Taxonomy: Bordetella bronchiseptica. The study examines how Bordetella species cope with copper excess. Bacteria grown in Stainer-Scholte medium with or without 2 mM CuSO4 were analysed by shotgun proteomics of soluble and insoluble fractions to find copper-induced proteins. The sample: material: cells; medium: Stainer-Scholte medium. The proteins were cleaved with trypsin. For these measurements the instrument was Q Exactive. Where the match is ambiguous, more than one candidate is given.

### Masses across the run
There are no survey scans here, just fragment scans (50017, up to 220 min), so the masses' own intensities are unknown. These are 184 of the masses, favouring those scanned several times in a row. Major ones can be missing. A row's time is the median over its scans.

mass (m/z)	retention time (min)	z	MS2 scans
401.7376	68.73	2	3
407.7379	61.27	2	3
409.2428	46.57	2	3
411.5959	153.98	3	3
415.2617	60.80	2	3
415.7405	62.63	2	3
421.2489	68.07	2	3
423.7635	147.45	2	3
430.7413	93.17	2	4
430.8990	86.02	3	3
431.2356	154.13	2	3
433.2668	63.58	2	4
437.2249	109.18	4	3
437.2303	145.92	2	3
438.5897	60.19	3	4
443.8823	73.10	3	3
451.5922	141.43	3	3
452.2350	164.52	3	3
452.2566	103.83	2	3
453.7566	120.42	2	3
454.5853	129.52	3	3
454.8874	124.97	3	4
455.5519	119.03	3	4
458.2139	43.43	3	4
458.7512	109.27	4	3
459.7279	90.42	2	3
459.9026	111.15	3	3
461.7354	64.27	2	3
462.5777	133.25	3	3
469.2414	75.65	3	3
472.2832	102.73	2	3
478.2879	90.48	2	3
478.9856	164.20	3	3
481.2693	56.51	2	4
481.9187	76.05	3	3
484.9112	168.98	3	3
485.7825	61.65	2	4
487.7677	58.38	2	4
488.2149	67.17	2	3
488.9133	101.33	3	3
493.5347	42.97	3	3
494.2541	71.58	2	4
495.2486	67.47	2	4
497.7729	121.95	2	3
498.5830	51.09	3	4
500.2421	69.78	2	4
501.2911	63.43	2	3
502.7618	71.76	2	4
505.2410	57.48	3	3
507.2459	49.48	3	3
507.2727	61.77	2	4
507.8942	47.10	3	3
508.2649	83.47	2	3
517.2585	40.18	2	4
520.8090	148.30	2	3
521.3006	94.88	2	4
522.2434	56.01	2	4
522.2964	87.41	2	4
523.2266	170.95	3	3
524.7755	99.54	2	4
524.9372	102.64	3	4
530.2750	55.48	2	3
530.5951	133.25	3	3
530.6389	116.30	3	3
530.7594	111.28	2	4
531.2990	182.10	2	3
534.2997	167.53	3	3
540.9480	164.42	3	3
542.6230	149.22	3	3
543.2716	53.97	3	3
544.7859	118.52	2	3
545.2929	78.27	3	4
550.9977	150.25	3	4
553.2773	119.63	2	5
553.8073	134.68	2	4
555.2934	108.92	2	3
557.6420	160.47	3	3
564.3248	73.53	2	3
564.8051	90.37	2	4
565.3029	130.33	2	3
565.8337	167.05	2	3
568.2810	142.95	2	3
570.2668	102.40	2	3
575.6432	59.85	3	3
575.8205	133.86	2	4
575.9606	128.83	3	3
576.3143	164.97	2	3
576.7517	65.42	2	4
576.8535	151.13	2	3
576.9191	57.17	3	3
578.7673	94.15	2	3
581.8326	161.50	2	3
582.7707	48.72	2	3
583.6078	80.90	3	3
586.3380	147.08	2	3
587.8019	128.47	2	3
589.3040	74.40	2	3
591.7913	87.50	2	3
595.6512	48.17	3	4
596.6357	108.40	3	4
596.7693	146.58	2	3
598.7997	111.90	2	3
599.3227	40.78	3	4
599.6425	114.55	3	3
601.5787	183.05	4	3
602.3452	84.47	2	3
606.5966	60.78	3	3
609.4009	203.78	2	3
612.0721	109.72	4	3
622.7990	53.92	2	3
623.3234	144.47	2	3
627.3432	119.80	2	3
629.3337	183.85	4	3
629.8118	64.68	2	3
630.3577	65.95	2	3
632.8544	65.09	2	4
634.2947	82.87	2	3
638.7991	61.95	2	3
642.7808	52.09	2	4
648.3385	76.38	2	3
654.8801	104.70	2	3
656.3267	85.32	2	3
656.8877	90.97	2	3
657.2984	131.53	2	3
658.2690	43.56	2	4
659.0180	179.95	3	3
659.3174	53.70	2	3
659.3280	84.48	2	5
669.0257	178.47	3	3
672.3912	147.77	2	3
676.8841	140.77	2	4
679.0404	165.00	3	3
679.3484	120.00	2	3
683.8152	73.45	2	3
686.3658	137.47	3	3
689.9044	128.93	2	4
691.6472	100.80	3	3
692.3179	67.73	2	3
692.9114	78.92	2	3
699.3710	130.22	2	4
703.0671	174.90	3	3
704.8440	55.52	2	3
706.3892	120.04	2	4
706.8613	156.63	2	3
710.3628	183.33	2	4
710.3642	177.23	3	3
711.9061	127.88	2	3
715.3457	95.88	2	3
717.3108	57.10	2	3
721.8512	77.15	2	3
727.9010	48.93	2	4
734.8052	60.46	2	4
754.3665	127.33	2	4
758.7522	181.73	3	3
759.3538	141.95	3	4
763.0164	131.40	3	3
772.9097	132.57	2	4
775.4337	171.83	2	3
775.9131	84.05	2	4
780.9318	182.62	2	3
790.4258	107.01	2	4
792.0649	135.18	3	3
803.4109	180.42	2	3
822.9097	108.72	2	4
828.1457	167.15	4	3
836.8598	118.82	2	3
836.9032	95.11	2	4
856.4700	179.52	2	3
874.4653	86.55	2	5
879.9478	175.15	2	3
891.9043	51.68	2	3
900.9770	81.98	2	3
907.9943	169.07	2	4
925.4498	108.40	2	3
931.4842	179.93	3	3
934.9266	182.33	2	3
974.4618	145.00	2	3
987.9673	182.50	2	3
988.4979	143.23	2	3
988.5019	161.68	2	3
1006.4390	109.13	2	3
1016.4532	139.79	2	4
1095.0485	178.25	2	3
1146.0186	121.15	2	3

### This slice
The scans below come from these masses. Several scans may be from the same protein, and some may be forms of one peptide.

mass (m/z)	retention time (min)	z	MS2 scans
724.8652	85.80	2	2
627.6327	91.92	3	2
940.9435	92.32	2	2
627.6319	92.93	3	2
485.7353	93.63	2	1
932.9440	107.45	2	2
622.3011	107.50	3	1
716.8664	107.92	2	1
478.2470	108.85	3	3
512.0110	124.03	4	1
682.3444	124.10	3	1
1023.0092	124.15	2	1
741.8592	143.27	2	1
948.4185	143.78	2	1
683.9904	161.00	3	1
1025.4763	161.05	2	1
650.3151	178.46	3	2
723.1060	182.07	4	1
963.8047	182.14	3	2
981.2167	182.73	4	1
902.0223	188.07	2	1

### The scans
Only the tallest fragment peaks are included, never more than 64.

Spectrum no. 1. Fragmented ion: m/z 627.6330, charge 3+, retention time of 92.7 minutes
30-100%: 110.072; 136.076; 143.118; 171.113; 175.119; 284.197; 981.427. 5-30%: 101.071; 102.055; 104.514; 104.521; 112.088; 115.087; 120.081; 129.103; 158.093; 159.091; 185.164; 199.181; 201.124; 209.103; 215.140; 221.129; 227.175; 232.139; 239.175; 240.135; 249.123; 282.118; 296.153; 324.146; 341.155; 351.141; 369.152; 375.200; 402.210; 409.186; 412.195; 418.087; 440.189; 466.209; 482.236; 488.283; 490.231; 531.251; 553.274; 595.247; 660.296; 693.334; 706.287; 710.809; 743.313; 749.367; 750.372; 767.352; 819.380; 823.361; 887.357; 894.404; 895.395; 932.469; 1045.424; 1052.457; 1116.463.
Peptide candidates:
1) GIILSGSHASAYEEGSM[Oxidation]R, probability 0.99
Protein: GMP synthase [glutamine-hydrolyzing] (guaA, Q7WK13)
Explained peaks: {"E immonium": 102.055, "H immonium": 110.072, "R-NH3 immonium": 112.088, "Y immonium": 136.076, "a2": 143.118, "y1-NH3": 158.093, "b2": 171.113, "y1": 175.119, "II-CO internal": 199.181, "LS internal": 201.124, "HA internal": 209.103, "II internal": 227.175, "GSH internal": 282.118, "b3": 284.197, "SGSH internal": 369.152, "y4-CH4SO": 402.210, "y3": 409.186, "y4": 466.209, "y5-CH4SO": 531.251, "y5": 595.247, "y6-CH4SO": 660.296, "y6-H2O": 706.287, "y7-CH4SO": 823.361, "y7": 887.357, "y9-CH4SO": 981.427, "y9": 1045.424, "y10": 1116.463}

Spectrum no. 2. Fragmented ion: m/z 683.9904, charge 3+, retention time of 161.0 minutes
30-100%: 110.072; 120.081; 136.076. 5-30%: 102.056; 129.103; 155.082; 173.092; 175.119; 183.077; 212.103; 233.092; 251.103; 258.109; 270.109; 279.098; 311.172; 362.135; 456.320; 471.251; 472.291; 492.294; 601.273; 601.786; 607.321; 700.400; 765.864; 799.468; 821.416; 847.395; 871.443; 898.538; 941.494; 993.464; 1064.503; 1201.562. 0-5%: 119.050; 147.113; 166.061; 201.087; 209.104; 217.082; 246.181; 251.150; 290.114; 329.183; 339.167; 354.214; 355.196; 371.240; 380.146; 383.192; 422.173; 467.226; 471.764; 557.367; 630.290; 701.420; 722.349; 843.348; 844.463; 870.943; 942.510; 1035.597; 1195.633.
Peptide candidates:
1) EAGVYSEIHAGDVDDAFVR, probability 0.99
Protein: GMP synthase [glutamine-hydrolyzing] (guaA, Q7WK13)
Explained peaks: {"a1": 102.056, "H immonium": 110.072, "F immonium": 120.081, "Y immonium": 136.076, "a2": 173.092, "y1": 175.119, "b2-H2O": 183.077, "b2": 201.087, "HA internal": 209.104, "SE internal": 217.082, "YS-H2O internal": 233.092, "YS internal": 251.103, "IH internal": 251.150, "b3": 258.109, "b4-H2O": 339.167, "YSE-H2O internal": 362.135, "YSE internal": 380.146, "SEIH internal": 467.226, "y4": 492.294, "y5": 607.321, "y6": 722.349, "y14++": 765.864, "y7": 821.416, "y15++": 847.395, "y9": 993.464, "y10": 1064.503, "y11": 1201.562}

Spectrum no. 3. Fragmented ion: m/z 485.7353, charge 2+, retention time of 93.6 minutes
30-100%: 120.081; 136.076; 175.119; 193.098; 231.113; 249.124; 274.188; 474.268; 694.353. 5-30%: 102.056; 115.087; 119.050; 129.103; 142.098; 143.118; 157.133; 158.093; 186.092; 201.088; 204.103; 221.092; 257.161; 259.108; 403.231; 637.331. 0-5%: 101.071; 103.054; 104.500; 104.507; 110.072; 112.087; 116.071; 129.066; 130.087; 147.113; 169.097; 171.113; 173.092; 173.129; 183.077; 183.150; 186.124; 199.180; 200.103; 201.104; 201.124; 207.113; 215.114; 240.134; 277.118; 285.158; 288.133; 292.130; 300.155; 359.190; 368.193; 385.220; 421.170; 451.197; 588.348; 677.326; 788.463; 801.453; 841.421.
Peptide candidates:
1) EFGYAEVR, probability 0.99
Protein: GMP synthase [glutamine-hydrolyzing] (guaA, Q7WK13)
Explained peaks: {"a1": 102.056, "R-NH3 immonium": 112.087, "F immonium": 120.081, "Y immonium": 136.076, "y1-NH3": 158.093, "AE-CO internal": 173.092, "y1": 175.119, "AE-H2O internal": 183.077, "GY-CO internal": 193.098, "AE internal": 201.088, "GY internal": 221.092, "a2": 249.124, "y2-NH3": 257.161, "b2-H2O": 259.108, "y2": 274.188, "b2": 277.118, "GYA internal": 292.130, "AEV internal": 300.155, "y3-H2O": 385.220, "y3": 403.231, "GYAE internal": 421.170, "y4": 474.268, "y5": 637.331, "y6-NH3": 677.326, "y6": 694.353, "y7": 841.421}

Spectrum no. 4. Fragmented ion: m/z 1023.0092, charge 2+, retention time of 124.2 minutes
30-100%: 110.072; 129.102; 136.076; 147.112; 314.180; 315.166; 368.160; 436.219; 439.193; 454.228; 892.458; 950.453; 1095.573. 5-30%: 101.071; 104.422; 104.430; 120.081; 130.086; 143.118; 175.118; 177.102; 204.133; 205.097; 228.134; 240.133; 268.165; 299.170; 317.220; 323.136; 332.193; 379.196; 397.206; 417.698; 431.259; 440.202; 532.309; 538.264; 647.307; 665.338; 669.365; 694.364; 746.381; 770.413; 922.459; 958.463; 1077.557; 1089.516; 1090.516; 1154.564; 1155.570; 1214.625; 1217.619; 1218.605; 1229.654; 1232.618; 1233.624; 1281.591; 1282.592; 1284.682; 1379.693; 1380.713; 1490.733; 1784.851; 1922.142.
Peptide candidates:
1) GFYAVQFHPEVTHTVQGK, probability 0.90
Protein: GMP synthase [glutamine-hydrolyzing] (guaA, Q7WK13)
Explained peaks: {"Q immonium": 101.071, "H immonium": 110.072, "F immonium": 120.081, "y1-H2O": 129.102, "y1-NH3": 130.086, "Y immonium": 136.076, "y1": 147.112, "a2": 177.102, "y2": 204.133, "b2": 205.097, "VQ internal": 228.134, "AVQ internal": 299.170, "y3-H2O": 314.180, "y3-NH3": 315.166, "y3": 332.193, "b3": 368.160, "y4": 431.259, "b4": 439.193, "y5": 532.309, "b5": 538.264, "y6": 669.365, "y7": 770.413, "a8": 922.459, "b8": 950.453, "y10-H2O": 1077.557, "y10": 1095.573, "y11-H2O": 1214.625, "y11": 1232.618, "y11 isotope": 1233.624, "y12": 1379.693, "y13-NH3": 1490.733}

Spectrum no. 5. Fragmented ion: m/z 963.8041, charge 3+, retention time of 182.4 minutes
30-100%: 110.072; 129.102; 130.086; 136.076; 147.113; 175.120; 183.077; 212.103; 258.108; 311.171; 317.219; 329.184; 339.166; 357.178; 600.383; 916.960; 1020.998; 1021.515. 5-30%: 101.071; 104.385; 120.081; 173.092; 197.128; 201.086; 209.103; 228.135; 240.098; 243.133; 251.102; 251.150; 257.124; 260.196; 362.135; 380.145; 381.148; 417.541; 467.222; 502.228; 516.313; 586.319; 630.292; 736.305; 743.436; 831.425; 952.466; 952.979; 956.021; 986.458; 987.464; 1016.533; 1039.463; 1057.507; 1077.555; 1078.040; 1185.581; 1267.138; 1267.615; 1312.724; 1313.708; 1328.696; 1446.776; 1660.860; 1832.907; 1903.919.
Against scan 2, this peptide measures about 839.44 Da heavier. Recurring here: that scan's b2 and b3. Moved by the same mass, divided by the ion's charge: that scan's y5 to 1446.776 (y13 here), y7 to 1660.860 (y15 here), y9 to 1832.907 (y17 here), y10 to 1903.919 (y18 here), y14++ to 1185.581 (y22++ here).
Peptide candidates:
1) EAGVYSEIHAGDVDDAFVRDQVAQGLK, probability 0.99
Protein: GMP synthase [glutamine-hydrolyzing] (guaA, Q7WK13)
Explained peaks: {"Q immonium": 101.071, "H immonium": 110.072, "F immonium": 120.081, "y1-H2O": 129.102, "y1-NH3": 130.086, "Y immonium": 136.076, "y1": 147.113, "a2": 173.092, "b2-H2O": 183.077, "b2": 201.086, "HA internal": 209.103, "QV internal": 228.135, "b3-H2O": 240.098, "EI internal": 243.133, "YS internal": 251.102, "IH internal": 251.150, "AQG internal": 257.124, "b3": 258.108, "y2": 260.196, "y3": 317.219, "a4": 329.184, "b4-H2O": 339.166, "b4": 357.178, "YSE-H2O internal": 362.135, "YSE internal": 380.145, "HAGD internal": 381.148, "SEIH internal": 467.222, "b5-H2O": 502.228, "y5": 516.313, "b7": 736.305, "y7": 743.436, "y17++": 916.960, "y18++": 952.466, "b9": 986.458, "b9 isotope": 987.464, "y19++": 1020.998, "b10": 1057.507, "y20++": 1077.555, "y22++": 1185.581, "y23++": 1267.138, "y12-H2O": 1313.708, "y13": 1446.776, "y15": 1660.860, "y17": 1832.907, "y18": 1903.919}

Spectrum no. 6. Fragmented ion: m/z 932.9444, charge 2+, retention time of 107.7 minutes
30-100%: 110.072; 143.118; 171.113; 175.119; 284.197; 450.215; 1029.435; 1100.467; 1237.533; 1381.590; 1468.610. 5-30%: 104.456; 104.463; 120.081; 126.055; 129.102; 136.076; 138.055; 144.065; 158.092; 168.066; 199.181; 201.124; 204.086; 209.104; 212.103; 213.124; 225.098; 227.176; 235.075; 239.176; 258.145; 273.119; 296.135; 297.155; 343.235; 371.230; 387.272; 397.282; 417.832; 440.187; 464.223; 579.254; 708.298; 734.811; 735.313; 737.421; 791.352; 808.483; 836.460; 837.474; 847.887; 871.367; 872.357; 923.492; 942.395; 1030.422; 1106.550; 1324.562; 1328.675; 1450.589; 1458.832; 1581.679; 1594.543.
Relative to scan 1, this peptide measures about 16.00 Da lighter. The peaks in common include that scan's b2, b3 and y1. Shifted by that mass: scan 1's y4 to 450.215, y5 to 579.254, y7 to 871.367, y9 to 1029.435, y10 to 1100.467.
Peptide candidates:
1) GIILSGSHASAYEEGSMR, probability 0.99
Protein: GMP synthase [glutamine-hydrolyzing] (guaA, Q7WK13)
Explained peaks: {"H immonium": 110.072, "Y immonium": 136.076, "a2": 143.118, "y1-NH3": 158.092, "b2": 171.113, "y1": 175.119, "II-CO internal": 199.181, "LS internal": 201.124, "HA internal": 209.104, "SH internal": 225.098, "II internal": 227.176, "LSG internal": 258.145, "b3": 284.197, "SHA internal": 296.135, "ILSG internal": 371.230, "b4": 397.282, "y4": 450.215, "y5": 579.254, "y6": 708.298, "y14++": 734.811, "y14++ isotope": 735.313, "y15++": 791.352, "b9": 836.460, "y16++": 847.887, "y7": 871.367, "b10": 923.492, "y8": 942.395, "y9": 1029.435, "y10": 1100.467, "y11": 1237.533, "y12": 1324.562, "y13": 1381.590, "y14-H2O": 1450.589, "y14": 1468.610, "y15": 1581.679}

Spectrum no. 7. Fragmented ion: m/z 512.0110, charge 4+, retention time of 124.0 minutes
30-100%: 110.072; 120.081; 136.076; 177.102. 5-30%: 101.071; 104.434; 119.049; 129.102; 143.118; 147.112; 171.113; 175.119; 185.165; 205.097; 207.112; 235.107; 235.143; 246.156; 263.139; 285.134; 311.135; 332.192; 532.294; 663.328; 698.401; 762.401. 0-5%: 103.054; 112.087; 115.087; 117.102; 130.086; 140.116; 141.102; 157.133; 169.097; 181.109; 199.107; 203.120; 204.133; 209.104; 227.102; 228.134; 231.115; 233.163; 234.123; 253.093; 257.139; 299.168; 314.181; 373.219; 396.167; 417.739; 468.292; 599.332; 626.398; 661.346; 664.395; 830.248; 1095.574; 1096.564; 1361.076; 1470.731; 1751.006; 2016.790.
Same neutral mass as scan 4, at another charge and at about the same time. The peaks in common include scan 4's b2, y1, y2, y3 and y10.
Peptide candidates:
1) GFYAVQFHPEVTHTVQGK, probability 0.90
Protein: GMP synthase [glutamine-hydrolyzing] (guaA, Q7WK13)
Explained peaks: {"Q immonium": 101.071, "H immonium": 110.072, "F immonium": 120.081, "y1-H2O": 129.102, "y1-NH3": 130.086, "Y immonium": 136.076, "AV-CO internal": 143.118, "y1": 147.112, "AV internal": 171.113, "a2": 177.102, "PE-CO internal": 199.107, "y2": 204.133, "b2": 205.097, "YA-CO internal": 207.112, "PE internal": 227.102, "VQ internal": 228.134, "YA internal": 235.107, "FH-CO internal": 257.139, "FH internal": 285.134, "AVQ internal": 299.168, "y3-H2O": 314.181, "y3": 332.192, "y10": 1095.574}

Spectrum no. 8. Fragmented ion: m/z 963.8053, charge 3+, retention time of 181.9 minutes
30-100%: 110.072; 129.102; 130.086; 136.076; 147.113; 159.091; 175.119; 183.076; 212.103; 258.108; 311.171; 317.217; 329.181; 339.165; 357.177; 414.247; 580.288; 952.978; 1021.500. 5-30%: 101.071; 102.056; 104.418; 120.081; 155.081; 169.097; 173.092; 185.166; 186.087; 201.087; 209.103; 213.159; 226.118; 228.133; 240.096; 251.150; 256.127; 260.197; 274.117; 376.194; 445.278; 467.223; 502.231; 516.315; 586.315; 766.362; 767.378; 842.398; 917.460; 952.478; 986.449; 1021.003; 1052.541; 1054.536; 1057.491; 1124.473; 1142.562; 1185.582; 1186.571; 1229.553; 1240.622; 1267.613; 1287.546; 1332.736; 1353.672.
The same precursor as scan 5. Recurring here: scan 5's b10, y1, y2, y3, y5, y18++, y19++ and y22++.
Peptide candidates:
1) EAGVYSEIHAGDVDDAFVRDQVAQGLK, probability 0.99
Protein: GMP synthase [glutamine-hydrolyzing] (guaA, Q7WK13)
Explained peaks: {"Q immonium": 101.071, "a1": 102.056, "H immonium": 110.072, "F immonium": 120.081, "y1-H2O": 129.102, "y1-NH3": 130.086, "Y immonium": 136.076, "y1": 147.113, "a2": 173.092, "b2-H2O": 183.076, "QG internal": 186.087, "b2": 201.087, "HA internal": 209.103, "QV internal": 228.133, "b3-H2O": 240.096, "IH internal": 251.150, "b3": 258.108, "y2": 260.197, "y3": 317.217, "a4": 329.181, "b4-H2O": 339.165, "b4": 357.177, "y4": 445.278, "SEIH internal": 467.223, "b5-H2O": 502.231, "y5": 516.315, "y18++": 952.478, "b9": 986.449, "y19++": 1021.003, "y19++ isotope": 1021.500, "b10": 1057.491, "y22++": 1185.582, "b12": 1229.553}

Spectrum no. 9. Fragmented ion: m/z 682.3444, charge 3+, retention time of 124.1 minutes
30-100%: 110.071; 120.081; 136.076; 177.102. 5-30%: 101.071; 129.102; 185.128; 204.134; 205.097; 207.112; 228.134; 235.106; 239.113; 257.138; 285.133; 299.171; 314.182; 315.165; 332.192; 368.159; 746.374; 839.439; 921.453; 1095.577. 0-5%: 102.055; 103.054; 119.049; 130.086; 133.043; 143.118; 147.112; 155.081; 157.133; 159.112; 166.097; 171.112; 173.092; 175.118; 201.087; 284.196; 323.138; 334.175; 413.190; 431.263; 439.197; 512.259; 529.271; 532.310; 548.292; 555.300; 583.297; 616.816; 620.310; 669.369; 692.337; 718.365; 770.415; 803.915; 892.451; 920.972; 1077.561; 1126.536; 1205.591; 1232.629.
Same neutral mass as scan 7, in a different charge state and at about the same time. Recurring here: that scan's b2, y1, y2, y3 and y10.
Peptide candidates:
1) GFYAVQFHPEVTHTVQGK, probability 0.99
Protein: GMP synthase [glutamine-hydrolyzing] (guaA, Q7WK13)
Explained peaks: {"Q immonium": 101.071, "E immonium": 102.055, "H immonium": 110.071, "F immonium": 120.081, "y1-H2O": 129.102, "y1-NH3": 130.086, "Y immonium": 136.076, "AV-CO internal": 143.118, "y1": 147.112, "AV internal": 171.112, "a2": 177.102, "y2": 204.134, "b2": 205.097, "YA-CO internal": 207.112, "VQ internal": 228.134, "YA internal": 235.106, "TH internal": 239.113, "FH-CO internal": 257.138, "FH internal": 285.133, "AVQ internal": 299.171, "y3-H2O": 314.182, "y3-NH3": 315.165, "y3": 332.192, "YAV internal": 334.175, "b3": 368.159, "QFH internal": 413.190, "y4": 431.263, "b4": 439.197, "VQFH internal": 512.259, "y5": 532.310, "y10++": 548.292, "y11++": 616.816, "y6": 669.369, "y7": 770.415, "y14++": 803.915, "y15++": 839.439, "y16++": 920.972, "b16++": 921.453, "y10-H2O": 1077.561, "y10": 1095.577, "y11": 1232.629}

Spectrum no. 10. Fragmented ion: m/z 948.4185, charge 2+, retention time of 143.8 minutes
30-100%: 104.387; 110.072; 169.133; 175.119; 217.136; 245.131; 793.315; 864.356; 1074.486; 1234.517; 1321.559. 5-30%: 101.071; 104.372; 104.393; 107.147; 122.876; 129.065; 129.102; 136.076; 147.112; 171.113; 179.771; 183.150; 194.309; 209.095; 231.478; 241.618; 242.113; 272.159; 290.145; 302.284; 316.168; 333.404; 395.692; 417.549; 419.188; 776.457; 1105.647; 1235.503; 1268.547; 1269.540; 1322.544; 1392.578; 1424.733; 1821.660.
Peptide candidates:
1) LMASTASC[Carbamidomethyl]PIAGMADEDR, probability 0.99
Protein: GMP synthase [glutamine-hydrolyzing] (guaA, Q7WK13)
Explained peaks: {"AG-CO internal": 101.071, "AG internal": 129.065, "y1": 175.119, "a2": 217.136, "b2": 245.131, "y2": 290.145, "b3": 316.168, "y3": 419.188, "y7": 793.315, "y8": 864.356, "y10": 1074.486, "y11": 1234.517, "y12": 1321.559, "y13": 1392.578}

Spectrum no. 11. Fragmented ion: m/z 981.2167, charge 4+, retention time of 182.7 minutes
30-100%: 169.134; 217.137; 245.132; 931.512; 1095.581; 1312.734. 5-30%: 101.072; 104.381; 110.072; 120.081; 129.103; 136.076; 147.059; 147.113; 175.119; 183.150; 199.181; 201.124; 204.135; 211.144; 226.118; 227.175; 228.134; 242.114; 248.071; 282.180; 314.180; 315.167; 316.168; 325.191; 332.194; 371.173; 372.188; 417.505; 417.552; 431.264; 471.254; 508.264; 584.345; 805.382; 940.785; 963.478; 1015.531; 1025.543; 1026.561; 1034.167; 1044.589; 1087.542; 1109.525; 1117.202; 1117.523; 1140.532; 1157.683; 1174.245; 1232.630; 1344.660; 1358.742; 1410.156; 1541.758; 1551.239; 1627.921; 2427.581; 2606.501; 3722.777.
Relative to scan 7, the neutral mass is about 1876.82 Da heavier. The peaks in common include scan 7's y1, y2, y3 and y10.
Peptide candidates:
1) LMASTASC[Carbamidomethyl]PIAGMADEDRGFYAVQFHPEVTHTVQGK, probability 0.90
Protein: GMP synthase [glutamine-hydrolyzing] (guaA, Q7WK13)
Explained peaks: {"Q immonium": 101.072, "H immonium": 110.072, "F immonium": 120.081, "y1-H2O": 129.103, "Y immonium": 136.076, "y1": 147.113, "y2": 204.135, "a2": 217.137, "b2": 245.132, "PIA internal": 282.180, "y3-H2O": 314.180, "y3-NH3": 315.167, "b3": 316.168, "y3": 332.194, "C[Carbamidomethyl]PI internal": 371.173, "y4": 431.264, "y28+++": 1034.167, "y10": 1095.581, "y11": 1232.630, "y25++": 1410.156, "y28-H2O++": 1541.758}

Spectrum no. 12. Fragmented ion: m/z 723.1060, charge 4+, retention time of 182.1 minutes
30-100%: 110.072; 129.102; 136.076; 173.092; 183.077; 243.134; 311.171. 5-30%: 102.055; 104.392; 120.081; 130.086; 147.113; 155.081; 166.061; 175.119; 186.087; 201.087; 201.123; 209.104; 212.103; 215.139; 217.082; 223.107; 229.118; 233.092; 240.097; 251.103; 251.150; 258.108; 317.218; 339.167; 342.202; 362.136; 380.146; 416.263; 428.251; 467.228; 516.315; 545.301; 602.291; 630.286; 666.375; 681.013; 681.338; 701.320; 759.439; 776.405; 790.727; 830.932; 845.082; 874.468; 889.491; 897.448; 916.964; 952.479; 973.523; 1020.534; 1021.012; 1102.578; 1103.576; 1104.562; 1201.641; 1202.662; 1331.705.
The same neutral mass as scan 8, in a different charge state and at about the same time. The peaks in common include scan 8's b2, b3, y1, y3, y5, y18++ and y19++.
Peptide candidates:
1) EAGVYSEIHAGDVDDAFVRDQVAQGLK, probability 0.90
Protein: GMP synthase [glutamine-hydrolyzing] (guaA, Q7WK13)
Explained peaks: {"a1": 102.055, "H immonium": 110.072, "F immonium": 120.081, "y1-H2O": 129.102, "y1-NH3": 130.086, "Y immonium": 136.076, "y1": 147.113, "a2": 173.092, "b2-H2O": 183.077, "QG internal": 186.087, "b2": 201.087, "HA internal": 209.104, "EI-CO internal": 215.139, "SE internal": 217.082, "YS-CO internal": 223.107, "YS-H2O internal": 233.092, "b3-H2O": 240.097, "EI internal": 243.134, "YS internal": 251.103, "IH internal": 251.150, "b3": 258.108, "y3": 317.218, "b4-H2O": 339.167, "YSE-H2O internal": 362.136, "YSE internal": 380.146, "y4-NH3": 428.251, "SEIH internal": 467.228, "y5": 516.315, "y12++": 666.375, "y19+++": 681.013, "y22+++": 790.727, "y15++": 830.932, "y23+++": 845.082, "y17++": 916.964, "y18++": 952.479, "y19++": 1021.012}

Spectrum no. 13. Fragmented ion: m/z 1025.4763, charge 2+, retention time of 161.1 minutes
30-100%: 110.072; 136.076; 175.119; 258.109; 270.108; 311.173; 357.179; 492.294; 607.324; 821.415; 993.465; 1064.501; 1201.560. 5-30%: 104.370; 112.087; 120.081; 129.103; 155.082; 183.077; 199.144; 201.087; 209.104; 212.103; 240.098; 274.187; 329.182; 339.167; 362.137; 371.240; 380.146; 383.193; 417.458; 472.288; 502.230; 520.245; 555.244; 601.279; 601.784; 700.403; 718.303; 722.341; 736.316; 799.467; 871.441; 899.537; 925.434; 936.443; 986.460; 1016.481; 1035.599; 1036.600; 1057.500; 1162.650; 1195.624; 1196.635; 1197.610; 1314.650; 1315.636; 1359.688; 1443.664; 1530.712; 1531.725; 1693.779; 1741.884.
Same neutral mass as scan 2, in a different charge state and at about the same time. Shared peaks include scan 2's y1, y4, y5, y6, y7, y9, y10 and y11.
Peptide candidates:
1) EAGVYSEIHAGDVDDAFVR, probability 0.99
Protein: GMP synthase [glutamine-hydrolyzing] (guaA, Q7WK13)
Explained peaks: {"H immonium": 110.072, "R-NH3 immonium": 112.087, "F immonium": 120.081, "Y immonium": 136.076, "y1": 175.119, "b2-H2O": 183.077, "b2": 201.087, "HA internal": 209.104, "b3-H2O": 240.098, "b3": 258.109, "y2": 274.187, "a4": 329.182, "b4-H2O": 339.167, "b4": 357.179, "YSE-H2O internal": 362.137, "YSE internal": 380.146, "y4": 492.294, "b5-H2O": 502.230, "b5": 520.245, "y11++": 601.279, "y11++ isotope": 601.784, "y5": 607.324, "b7-H2O": 718.303, "y6": 722.341, "b7": 736.316, "y7": 821.415, "y17++": 925.434, "y8": 936.443, "b9": 986.460, "y9": 993.465, "p-H2O++": 1016.481, "b10": 1057.500, "y10": 1064.501, "y11": 1201.560, "y12": 1314.650, "b14": 1443.664, "y14": 1530.712, "y14 isotope": 1531.725, "y15": 1693.779}

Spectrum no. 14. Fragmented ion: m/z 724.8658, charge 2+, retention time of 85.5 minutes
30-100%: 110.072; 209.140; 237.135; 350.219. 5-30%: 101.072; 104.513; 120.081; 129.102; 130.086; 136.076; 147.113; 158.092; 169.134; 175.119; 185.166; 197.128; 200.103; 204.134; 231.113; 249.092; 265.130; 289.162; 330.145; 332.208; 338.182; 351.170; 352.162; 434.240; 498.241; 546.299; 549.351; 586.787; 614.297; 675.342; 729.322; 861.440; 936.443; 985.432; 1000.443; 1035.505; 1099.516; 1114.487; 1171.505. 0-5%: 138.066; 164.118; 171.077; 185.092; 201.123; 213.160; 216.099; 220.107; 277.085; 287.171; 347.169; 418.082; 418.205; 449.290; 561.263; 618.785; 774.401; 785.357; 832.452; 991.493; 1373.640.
Peptide candidates:
1) IVHVDATSQFM[Oxidation]GK, probability 0.99
Protein: GMP synthase [glutamine-hydrolyzing] (guaA, Q7WK13)
Explained peaks: {"Q immonium": 101.072, "H immonium": 110.072, "F immonium": 120.081, "y1-H2O": 129.102, "y1-NH3": 130.086, "y1": 147.113, "a2": 185.166, "y2": 204.134, "VH-CO internal": 209.140, "b2": 213.160, "SQ internal": 216.099, "VH internal": 237.135, "y3-CH4SO": 287.171, "b3-H2O": 332.208, "b3": 350.219, "y3": 351.170, "HVD internal": 352.162, "y4-CH4SO": 434.240, "b4": 449.290, "y4": 498.241, "b5-H2O": 546.299, "y11-CH4SO++": 586.787, "b11-H2O++": 614.297, "y11++": 618.785, "y9-CH4SO": 936.443, "y9": 1000.443, "y10-CH4SO": 1035.505, "y10": 1099.516}
Further peaks fit a co-eluting peptide: M[Oxidation]EGEGQADFEYR, 2+, precursor 724.29. Ions: y1 175.119, b2 277.085, y2 338.182, y5 729.322, y8 985.432, y9 1114.487, y10 1171.505

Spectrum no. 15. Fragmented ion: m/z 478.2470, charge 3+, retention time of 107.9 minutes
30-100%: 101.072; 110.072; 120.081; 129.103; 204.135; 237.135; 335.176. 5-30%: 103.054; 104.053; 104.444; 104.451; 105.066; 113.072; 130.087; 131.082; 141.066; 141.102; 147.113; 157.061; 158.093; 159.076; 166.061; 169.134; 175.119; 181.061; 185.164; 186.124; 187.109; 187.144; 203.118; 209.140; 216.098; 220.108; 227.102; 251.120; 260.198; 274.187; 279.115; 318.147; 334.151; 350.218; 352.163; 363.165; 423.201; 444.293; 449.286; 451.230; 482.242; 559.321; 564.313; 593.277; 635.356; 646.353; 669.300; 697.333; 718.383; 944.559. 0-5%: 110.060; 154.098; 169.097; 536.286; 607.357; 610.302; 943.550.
Against scan 14, the neutral mass is about 16.00 Da lighter. The peaks in common include that scan's b3, b4, y1 and y2. Shifted by that mass: that scan's y3 to 335.176, y4 to 482.242.
Peptide candidates:
1) IVHVDATSQFMGK, probability 0.99
Protein: GMP synthase [glutamine-hydrolyzing] (guaA, Q7WK13)
Explained peaks: {"Q immonium": 101.072, "M immonium": 104.053, "H immonium": 110.072, "F immonium": 120.081, "y1-H2O": 129.103, "y1-NH3": 130.087, "y1": 147.113, "a2": 185.164, "y2-H2O": 186.124, "y2-NH3": 187.109, "y2": 204.135, "VH-CO internal": 209.140, "SQ internal": 216.098, "VH internal": 237.135, "FM-CO internal": 251.120, "FM internal": 279.115, "y3-NH3": 318.147, "y3": 335.176, "b3": 350.218, "HVD internal": 352.163, "SQF internal": 363.165, "HVDA internal": 423.201, "b4": 449.286, "VHVD internal": 451.230, "y4": 482.242, "b5": 564.313, "y5-NH3": 593.277, "a6": 607.357, "y5": 610.302, "b6": 635.356, "y6": 697.333, "b7-H2O": 718.383}

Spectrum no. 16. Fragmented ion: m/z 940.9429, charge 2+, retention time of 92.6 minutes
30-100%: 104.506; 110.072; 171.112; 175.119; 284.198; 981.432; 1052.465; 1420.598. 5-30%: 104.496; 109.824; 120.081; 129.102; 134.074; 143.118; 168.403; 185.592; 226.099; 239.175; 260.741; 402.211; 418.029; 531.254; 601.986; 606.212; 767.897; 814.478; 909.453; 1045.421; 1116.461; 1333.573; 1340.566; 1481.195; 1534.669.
Same neutral mass as scan 1, in a different charge state and at about the same time. Recurring here: scan 1's b2, b3, y1, y9 and y10.
Peptide candidates:
1) GIILSGSHASAYEEGSM[Oxidation]R, probability 0.90
Protein: GMP synthase [glutamine-hydrolyzing] (guaA, Q7WK13)
Explained peaks: {"H immonium": 110.072, "a2": 143.118, "b2": 171.112, "y1": 175.119, "b3": 284.198, "y4-CH4SO": 402.211, "y5-CH4SO": 531.254, "y9-CH4SO": 981.432, "y9": 1045.421, "y10-CH4SO": 1052.465, "y10": 1116.461, "y13-CH4SO": 1333.573, "y12": 1340.566, "y14-CH4SO": 1420.598}

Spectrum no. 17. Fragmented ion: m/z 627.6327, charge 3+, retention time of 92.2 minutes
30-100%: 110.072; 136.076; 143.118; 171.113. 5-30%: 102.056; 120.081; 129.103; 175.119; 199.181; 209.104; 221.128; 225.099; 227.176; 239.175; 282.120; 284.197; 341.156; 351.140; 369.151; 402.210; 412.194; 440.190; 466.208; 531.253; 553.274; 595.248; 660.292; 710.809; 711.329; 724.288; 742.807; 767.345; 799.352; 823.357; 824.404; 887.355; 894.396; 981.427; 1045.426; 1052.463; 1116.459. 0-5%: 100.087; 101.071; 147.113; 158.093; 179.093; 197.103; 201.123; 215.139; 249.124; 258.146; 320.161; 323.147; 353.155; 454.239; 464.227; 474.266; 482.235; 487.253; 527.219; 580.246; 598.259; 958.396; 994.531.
Same precursor as scan 1. The peaks in common include that scan's b2, b3, y1, y4, y5, y7, y9 and y10.
Peptide candidates:
1) GIILSGSHASAYEEGSM[Oxidation]R, probability 0.99
Protein: GMP synthase [glutamine-hydrolyzing] (guaA, Q7WK13)
Explained peaks: {"E immonium": 102.056, "H immonium": 110.072, "Y immonium": 136.076, "a2": 143.118, "y1-NH3": 158.093, "b2": 171.113, "y1": 175.119, "SH-CO internal": 197.103, "II-CO internal": 199.181, "LS internal": 201.123, "HA internal": 209.104, "SH internal": 225.099, "II internal": 227.176, "LSG internal": 258.146, "GSH internal": 282.120, "b3": 284.197, "GSHA internal": 353.155, "SGSH internal": 369.151, "y4-CH4SO": 402.210, "y4": 466.208, "y5-CH4SO": 531.253, "y5": 595.248, "y6-CH4SO": 660.292, "y14-CH4SO++": 710.809, "y6": 724.288, "y14++": 742.807, "y15-CH4SO++": 767.345, "y15++": 799.352, "y7-CH4SO": 823.357, "y7": 887.355, "y8-CH4SO": 894.396, "y8": 958.396, "y9-CH4SO": 981.427, "b11": 994.531, "y9": 1045.426, "y10-CH4SO": 1052.463, "y10": 1116.459}

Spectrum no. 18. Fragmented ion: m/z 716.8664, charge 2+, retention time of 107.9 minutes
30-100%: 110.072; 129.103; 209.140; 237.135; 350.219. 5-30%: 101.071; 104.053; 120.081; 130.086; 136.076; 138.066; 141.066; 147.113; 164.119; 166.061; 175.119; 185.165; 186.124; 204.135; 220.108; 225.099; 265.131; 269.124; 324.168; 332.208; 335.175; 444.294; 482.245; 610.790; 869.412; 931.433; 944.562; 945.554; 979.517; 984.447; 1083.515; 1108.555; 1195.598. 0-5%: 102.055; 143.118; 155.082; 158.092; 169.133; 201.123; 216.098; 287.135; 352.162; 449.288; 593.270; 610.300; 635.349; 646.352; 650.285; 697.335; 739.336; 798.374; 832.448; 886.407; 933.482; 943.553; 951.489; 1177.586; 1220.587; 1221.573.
Same neutral mass as scan 15, at another charge and at about the same time. The peaks in common include scan 15's b4, b6, y1, y2, y3, y4, y5 and y6.
Peptide candidates:
1) IVHVDATSQFMGK, probability 0.99
Protein: GMP synthase [glutamine-hydrolyzing] (guaA, Q7WK13)
Explained peaks: {"Q immonium": 101.071, "M immonium": 104.053, "H immonium": 110.072, "F immonium": 120.081, "y1-H2O": 129.103, "y1-NH3": 130.086, "y1": 147.113, "a2": 185.165, "y2-H2O": 186.124, "y2": 204.135, "VH-CO internal": 209.140, "SQ internal": 216.098, "VH internal": 237.135, "b3-H2O": 332.208, "y3": 335.175, "b3": 350.219, "HVD internal": 352.162, "b4": 449.288, "y4": 482.245, "y5-NH3": 593.270, "y5": 610.300, "y11++": 610.790, "b6": 635.349, "y6": 697.335, "y8": 869.412, "b9-H2O": 933.482, "b9": 951.489, "y9": 984.447, "y10": 1083.515}

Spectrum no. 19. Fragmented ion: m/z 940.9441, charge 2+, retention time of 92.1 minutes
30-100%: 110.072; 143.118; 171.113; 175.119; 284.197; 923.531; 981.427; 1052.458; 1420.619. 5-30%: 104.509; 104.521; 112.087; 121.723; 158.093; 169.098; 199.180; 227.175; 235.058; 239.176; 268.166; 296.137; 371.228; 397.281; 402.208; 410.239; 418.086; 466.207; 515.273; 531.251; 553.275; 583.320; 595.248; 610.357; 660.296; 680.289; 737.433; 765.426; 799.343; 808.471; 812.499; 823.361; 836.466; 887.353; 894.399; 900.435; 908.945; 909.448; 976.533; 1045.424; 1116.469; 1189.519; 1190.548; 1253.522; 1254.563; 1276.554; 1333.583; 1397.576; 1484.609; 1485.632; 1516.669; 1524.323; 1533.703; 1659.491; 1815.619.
The same precursor as scan 16. The peaks in common include that scan's b2, b3, y1, y9 and y10.
Peptide candidates:
1) GIILSGSHASAYEEGSM[Oxidation]R, probability 0.99
Protein: GMP synthase [glutamine-hydrolyzing] (guaA, Q7WK13)
Explained peaks: {"H immonium": 110.072, "R-NH3 immonium": 112.087, "a2": 143.118, "y1-NH3": 158.093, "b2": 171.113, "y1": 175.119, "II-CO internal": 199.180, "II internal": 227.175, "b3": 284.197, "SHA internal": 296.137, "ILSG internal": 371.228, "b4": 397.281, "y4-CH4SO": 402.208, "y4": 466.207, "y5-CH4SO": 531.251, "y5": 595.248, "b7-H2O": 610.357, "y6-CH4SO": 660.296, "a8": 737.433, "b8": 765.426, "y15++": 799.343, "a9": 808.471, "y7-CH4SO": 823.361, "b9": 836.466, "y7": 887.353, "y8-CH4SO": 894.399, "p-CH4SO++": 908.945, "p-CH4SO++ isotope": 909.448, "b11-H2O": 976.533, "y9-CH4SO": 981.427, "y9": 1045.424, "y10-CH4SO": 1052.458, "y10": 1116.469, "y11-CH4SO": 1189.519, "y11": 1253.522, "y12-CH4SO": 1276.554, "y13-CH4SO": 1333.583, "y13": 1397.576, "y14-CH4SO": 1420.619, "y14": 1484.609, "y15-CH4SO": 1533.703}

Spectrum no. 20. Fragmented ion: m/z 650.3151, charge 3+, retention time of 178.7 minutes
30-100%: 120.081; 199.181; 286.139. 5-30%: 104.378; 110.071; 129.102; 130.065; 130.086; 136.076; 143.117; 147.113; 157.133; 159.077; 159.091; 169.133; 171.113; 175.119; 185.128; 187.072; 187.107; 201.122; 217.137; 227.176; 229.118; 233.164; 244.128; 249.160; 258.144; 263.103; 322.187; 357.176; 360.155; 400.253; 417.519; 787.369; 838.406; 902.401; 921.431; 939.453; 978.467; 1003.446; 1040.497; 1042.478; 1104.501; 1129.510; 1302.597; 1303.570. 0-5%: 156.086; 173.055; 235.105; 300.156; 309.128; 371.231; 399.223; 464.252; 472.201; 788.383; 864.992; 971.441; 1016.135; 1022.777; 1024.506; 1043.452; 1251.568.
Peptide candidates:
1) LLDGLADFTTDEGHGM[Oxidation]LK, probability 0.99
Protein: GMP synthase [glutamine-hydrolyzing] (guaA, Q7WK13)
Explained peaks: {"H immonium": 110.071, "F immonium": 120.081, "y1-H2O": 129.102, "y1-NH3": 130.086, "y1": 147.113, "a2": 199.181, "b2": 227.176, "LDG internal": 286.139, "LAD internal": 300.156, "DGLA internal": 357.176, "a4": 371.231, "b4": 399.223, "y4-CH4SO": 400.253, "y4": 464.252, "y7": 787.369, "y8-CH4SO": 838.406, "y8": 902.401, "y9-CH4SO": 939.453, "y9": 1003.446, "y10-CH4SO": 1040.497, "y10": 1104.501, "y11": 1251.568, "y12-CH4SO": 1302.597}

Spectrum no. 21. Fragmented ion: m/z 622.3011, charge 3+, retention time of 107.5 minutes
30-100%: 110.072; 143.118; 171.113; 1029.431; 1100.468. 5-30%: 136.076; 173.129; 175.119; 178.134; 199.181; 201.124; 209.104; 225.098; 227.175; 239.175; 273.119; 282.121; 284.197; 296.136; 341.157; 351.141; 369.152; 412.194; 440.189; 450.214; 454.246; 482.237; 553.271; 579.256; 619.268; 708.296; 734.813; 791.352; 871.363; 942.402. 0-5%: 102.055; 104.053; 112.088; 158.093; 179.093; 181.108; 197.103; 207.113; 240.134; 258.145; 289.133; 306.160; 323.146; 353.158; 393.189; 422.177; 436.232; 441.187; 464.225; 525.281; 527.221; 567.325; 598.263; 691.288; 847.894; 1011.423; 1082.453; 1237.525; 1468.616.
The same neutral mass as scan 6, at another charge and at about the same time. The peaks in common include that scan's y8, y9, y10, y11, y14, y14++, y15++ and y16++.
Peptide candidates:
1) GIILSGSHASAYEEGSMR, probability 0.99
Protein: GMP synthase [glutamine-hydrolyzing] (guaA, Q7WK13)
Explained peaks: {"E immonium": 102.055, "M immonium": 104.053, "H immonium": 110.072, "R-NH3 immonium": 112.088, "Y immonium": 136.076, "a2": 143.118, "y1-NH3": 158.093, "b2": 171.113, "LS-CO internal": 173.129, "y1": 175.119, "HA-CO internal": 181.108, "SH-CO internal": 197.103, "II-CO internal": 199.181, "LS internal": 201.124, "HA internal": 209.104, "SH internal": 225.098, "II internal": 227.175, "LSG-H2O internal": 240.134, "LSG internal": 258.145, "GSH internal": 282.121, "b3": 284.197, "y2-NH3": 289.133, "SHA internal": 296.136, "y2": 306.160, "GSHA internal": 353.158, "SGSH internal": 369.152, "y3": 393.189, "y4": 450.214, "y5": 579.256, "y11++": 619.268, "y13++": 691.288, "y6": 708.296, "y14++": 734.813, "y15++": 791.352, "y16++": 847.894, "y7": 871.363, "y8": 942.402, "y9-H2O": 1011.423, "y9": 1029.431, "y10-H2O": 1082.453, "y10": 1100.468, "y11": 1237.525, "y14": 1468.616}

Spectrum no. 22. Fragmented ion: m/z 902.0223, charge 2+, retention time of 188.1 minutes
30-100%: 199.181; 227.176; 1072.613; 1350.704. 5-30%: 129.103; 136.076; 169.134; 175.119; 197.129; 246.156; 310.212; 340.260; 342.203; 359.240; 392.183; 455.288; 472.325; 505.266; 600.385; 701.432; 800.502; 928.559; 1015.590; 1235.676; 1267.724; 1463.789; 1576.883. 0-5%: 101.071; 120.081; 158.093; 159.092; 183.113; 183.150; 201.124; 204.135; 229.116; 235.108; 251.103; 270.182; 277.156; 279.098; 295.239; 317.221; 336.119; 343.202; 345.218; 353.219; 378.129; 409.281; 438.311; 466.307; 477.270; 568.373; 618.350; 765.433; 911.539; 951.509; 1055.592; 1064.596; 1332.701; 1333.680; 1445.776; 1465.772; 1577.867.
Peptide candidates:
1) ILILDYGSQVTQLIAR, probability 0.99
Protein: GMP synthase [glutamine-hydrolyzing] (guaA, Q7WK13)
Explained peaks: {"Q immonium": 101.071, "Y immonium": 136.076, "y1-NH3": 158.093, "y1": 175.119, "VT-H2O internal": 183.113, "a2": 199.181, "VT internal": 201.124, "b2": 227.176, "y2": 246.156, "DY-CO internal": 251.103, "DY internal": 279.098, "DYG internal": 336.119, "b3": 340.260, "ILD internal": 342.203, "y3": 359.240, "LDY internal": 392.183, "LILD internal": 455.288, "y4": 472.325, "ILDY internal": 505.266, "b5": 568.373, "y5": 600.385, "y6": 701.432, "y7": 800.502, "y8-NH3": 911.539, "y8": 928.559, "y9": 1015.590, "y10-NH3": 1055.592, "y10": 1072.613, "y11": 1235.676, "y12-H2O": 1332.701, "y12-NH3": 1333.680, "y12": 1350.704, "y13-H2O": 1445.776, "y13": 1463.789, "y14": 1576.883}

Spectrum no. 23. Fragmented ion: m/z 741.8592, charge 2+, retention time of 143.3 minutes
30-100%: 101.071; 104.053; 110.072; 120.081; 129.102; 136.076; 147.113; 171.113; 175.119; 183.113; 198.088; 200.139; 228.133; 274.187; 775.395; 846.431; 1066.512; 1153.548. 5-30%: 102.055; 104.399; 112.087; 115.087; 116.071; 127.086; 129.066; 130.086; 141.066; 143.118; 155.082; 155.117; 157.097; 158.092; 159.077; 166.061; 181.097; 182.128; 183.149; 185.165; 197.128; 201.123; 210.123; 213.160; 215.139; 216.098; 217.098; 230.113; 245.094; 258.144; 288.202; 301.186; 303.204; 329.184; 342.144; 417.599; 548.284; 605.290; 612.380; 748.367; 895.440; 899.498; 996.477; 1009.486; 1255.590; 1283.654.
Peptide candidates:
1) QVMQTFAENMGVK, probability 0.99
Protein: GMP synthase [glutamine-hydrolyzing] (guaA, Q7WK13)
Explained peaks: {"a1": 101.071, "E immonium": 102.055, "M immonium": 104.053, "F immonium": 120.081, "y1-H2O": 129.102, "y1-NH3": 130.086, "y1": 147.113, "a2": 200.139, "b2-H2O": 210.123, "b2": 228.133, "y3": 303.204, "b3-NH3": 342.144, "y5": 548.284, "y7": 748.367, "y8": 895.440, "y9": 996.477, "y11": 1255.590}

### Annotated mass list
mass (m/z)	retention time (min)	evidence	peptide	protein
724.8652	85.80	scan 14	IVHVDATSQFM[Oxidation]GK	guaA
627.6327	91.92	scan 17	GIILSGSHASAYEEGSM[Oxidation]R	guaA
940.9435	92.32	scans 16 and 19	GIILSGSHASAYEEGSM[Oxidation]R	guaA
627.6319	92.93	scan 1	GIILSGSHASAYEEGSM[Oxidation]R	guaA
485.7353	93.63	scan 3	EFGYAEVR	guaA
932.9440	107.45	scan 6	GIILSGSHASAYEEGSMR	guaA
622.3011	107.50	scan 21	GIILSGSHASAYEEGSMR	guaA
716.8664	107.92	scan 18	IVHVDATSQFMGK	guaA
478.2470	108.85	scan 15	IVHVDATSQFMGK	guaA
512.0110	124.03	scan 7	GFYAVQFHPEVTHTVQGK	guaA
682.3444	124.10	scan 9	GFYAVQFHPEVTHTVQGK	guaA
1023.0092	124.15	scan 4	GFYAVQFHPEVTHTVQGK	guaA
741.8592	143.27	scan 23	QVMQTFAENMGVK	guaA
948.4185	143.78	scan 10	LMASTASC[Carbamidomethyl]PIAGMADEDR	guaA
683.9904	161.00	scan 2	EAGVYSEIHAGDVDDAFVR	guaA
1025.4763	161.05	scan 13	EAGVYSEIHAGDVDDAFVR	guaA
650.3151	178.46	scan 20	LLDGLADFTTDEGHGM[Oxidation]LK	guaA
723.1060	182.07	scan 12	EAGVYSEIHAGDVDDAFVRDQVAQGLK	guaA
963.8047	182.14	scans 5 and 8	EAGVYSEIHAGDVDDAFVRDQVAQGLK	guaA
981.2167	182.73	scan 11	LMASTASC[Carbamidomethyl]PIAGMADEDRGFYAVQFHPEVTHTVQGK	guaA
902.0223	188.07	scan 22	ILILDYGSQVTQLIAR	guaA

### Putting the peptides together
- Scans 1, 2, 3, 4, 5, 6, 7, 8, 9, 10, 11, 12, 13, 14, 15, 16, 17, 18, 19, 20, 21, 22 and 23: 11 peptides of GMP synthase [glutamine-hydrolyzing] (guaA, Q7WK13). These scans cover residues 5-20, 24-68, 105-112, 119-136, 154-189 and 270-295 of its 530 residues.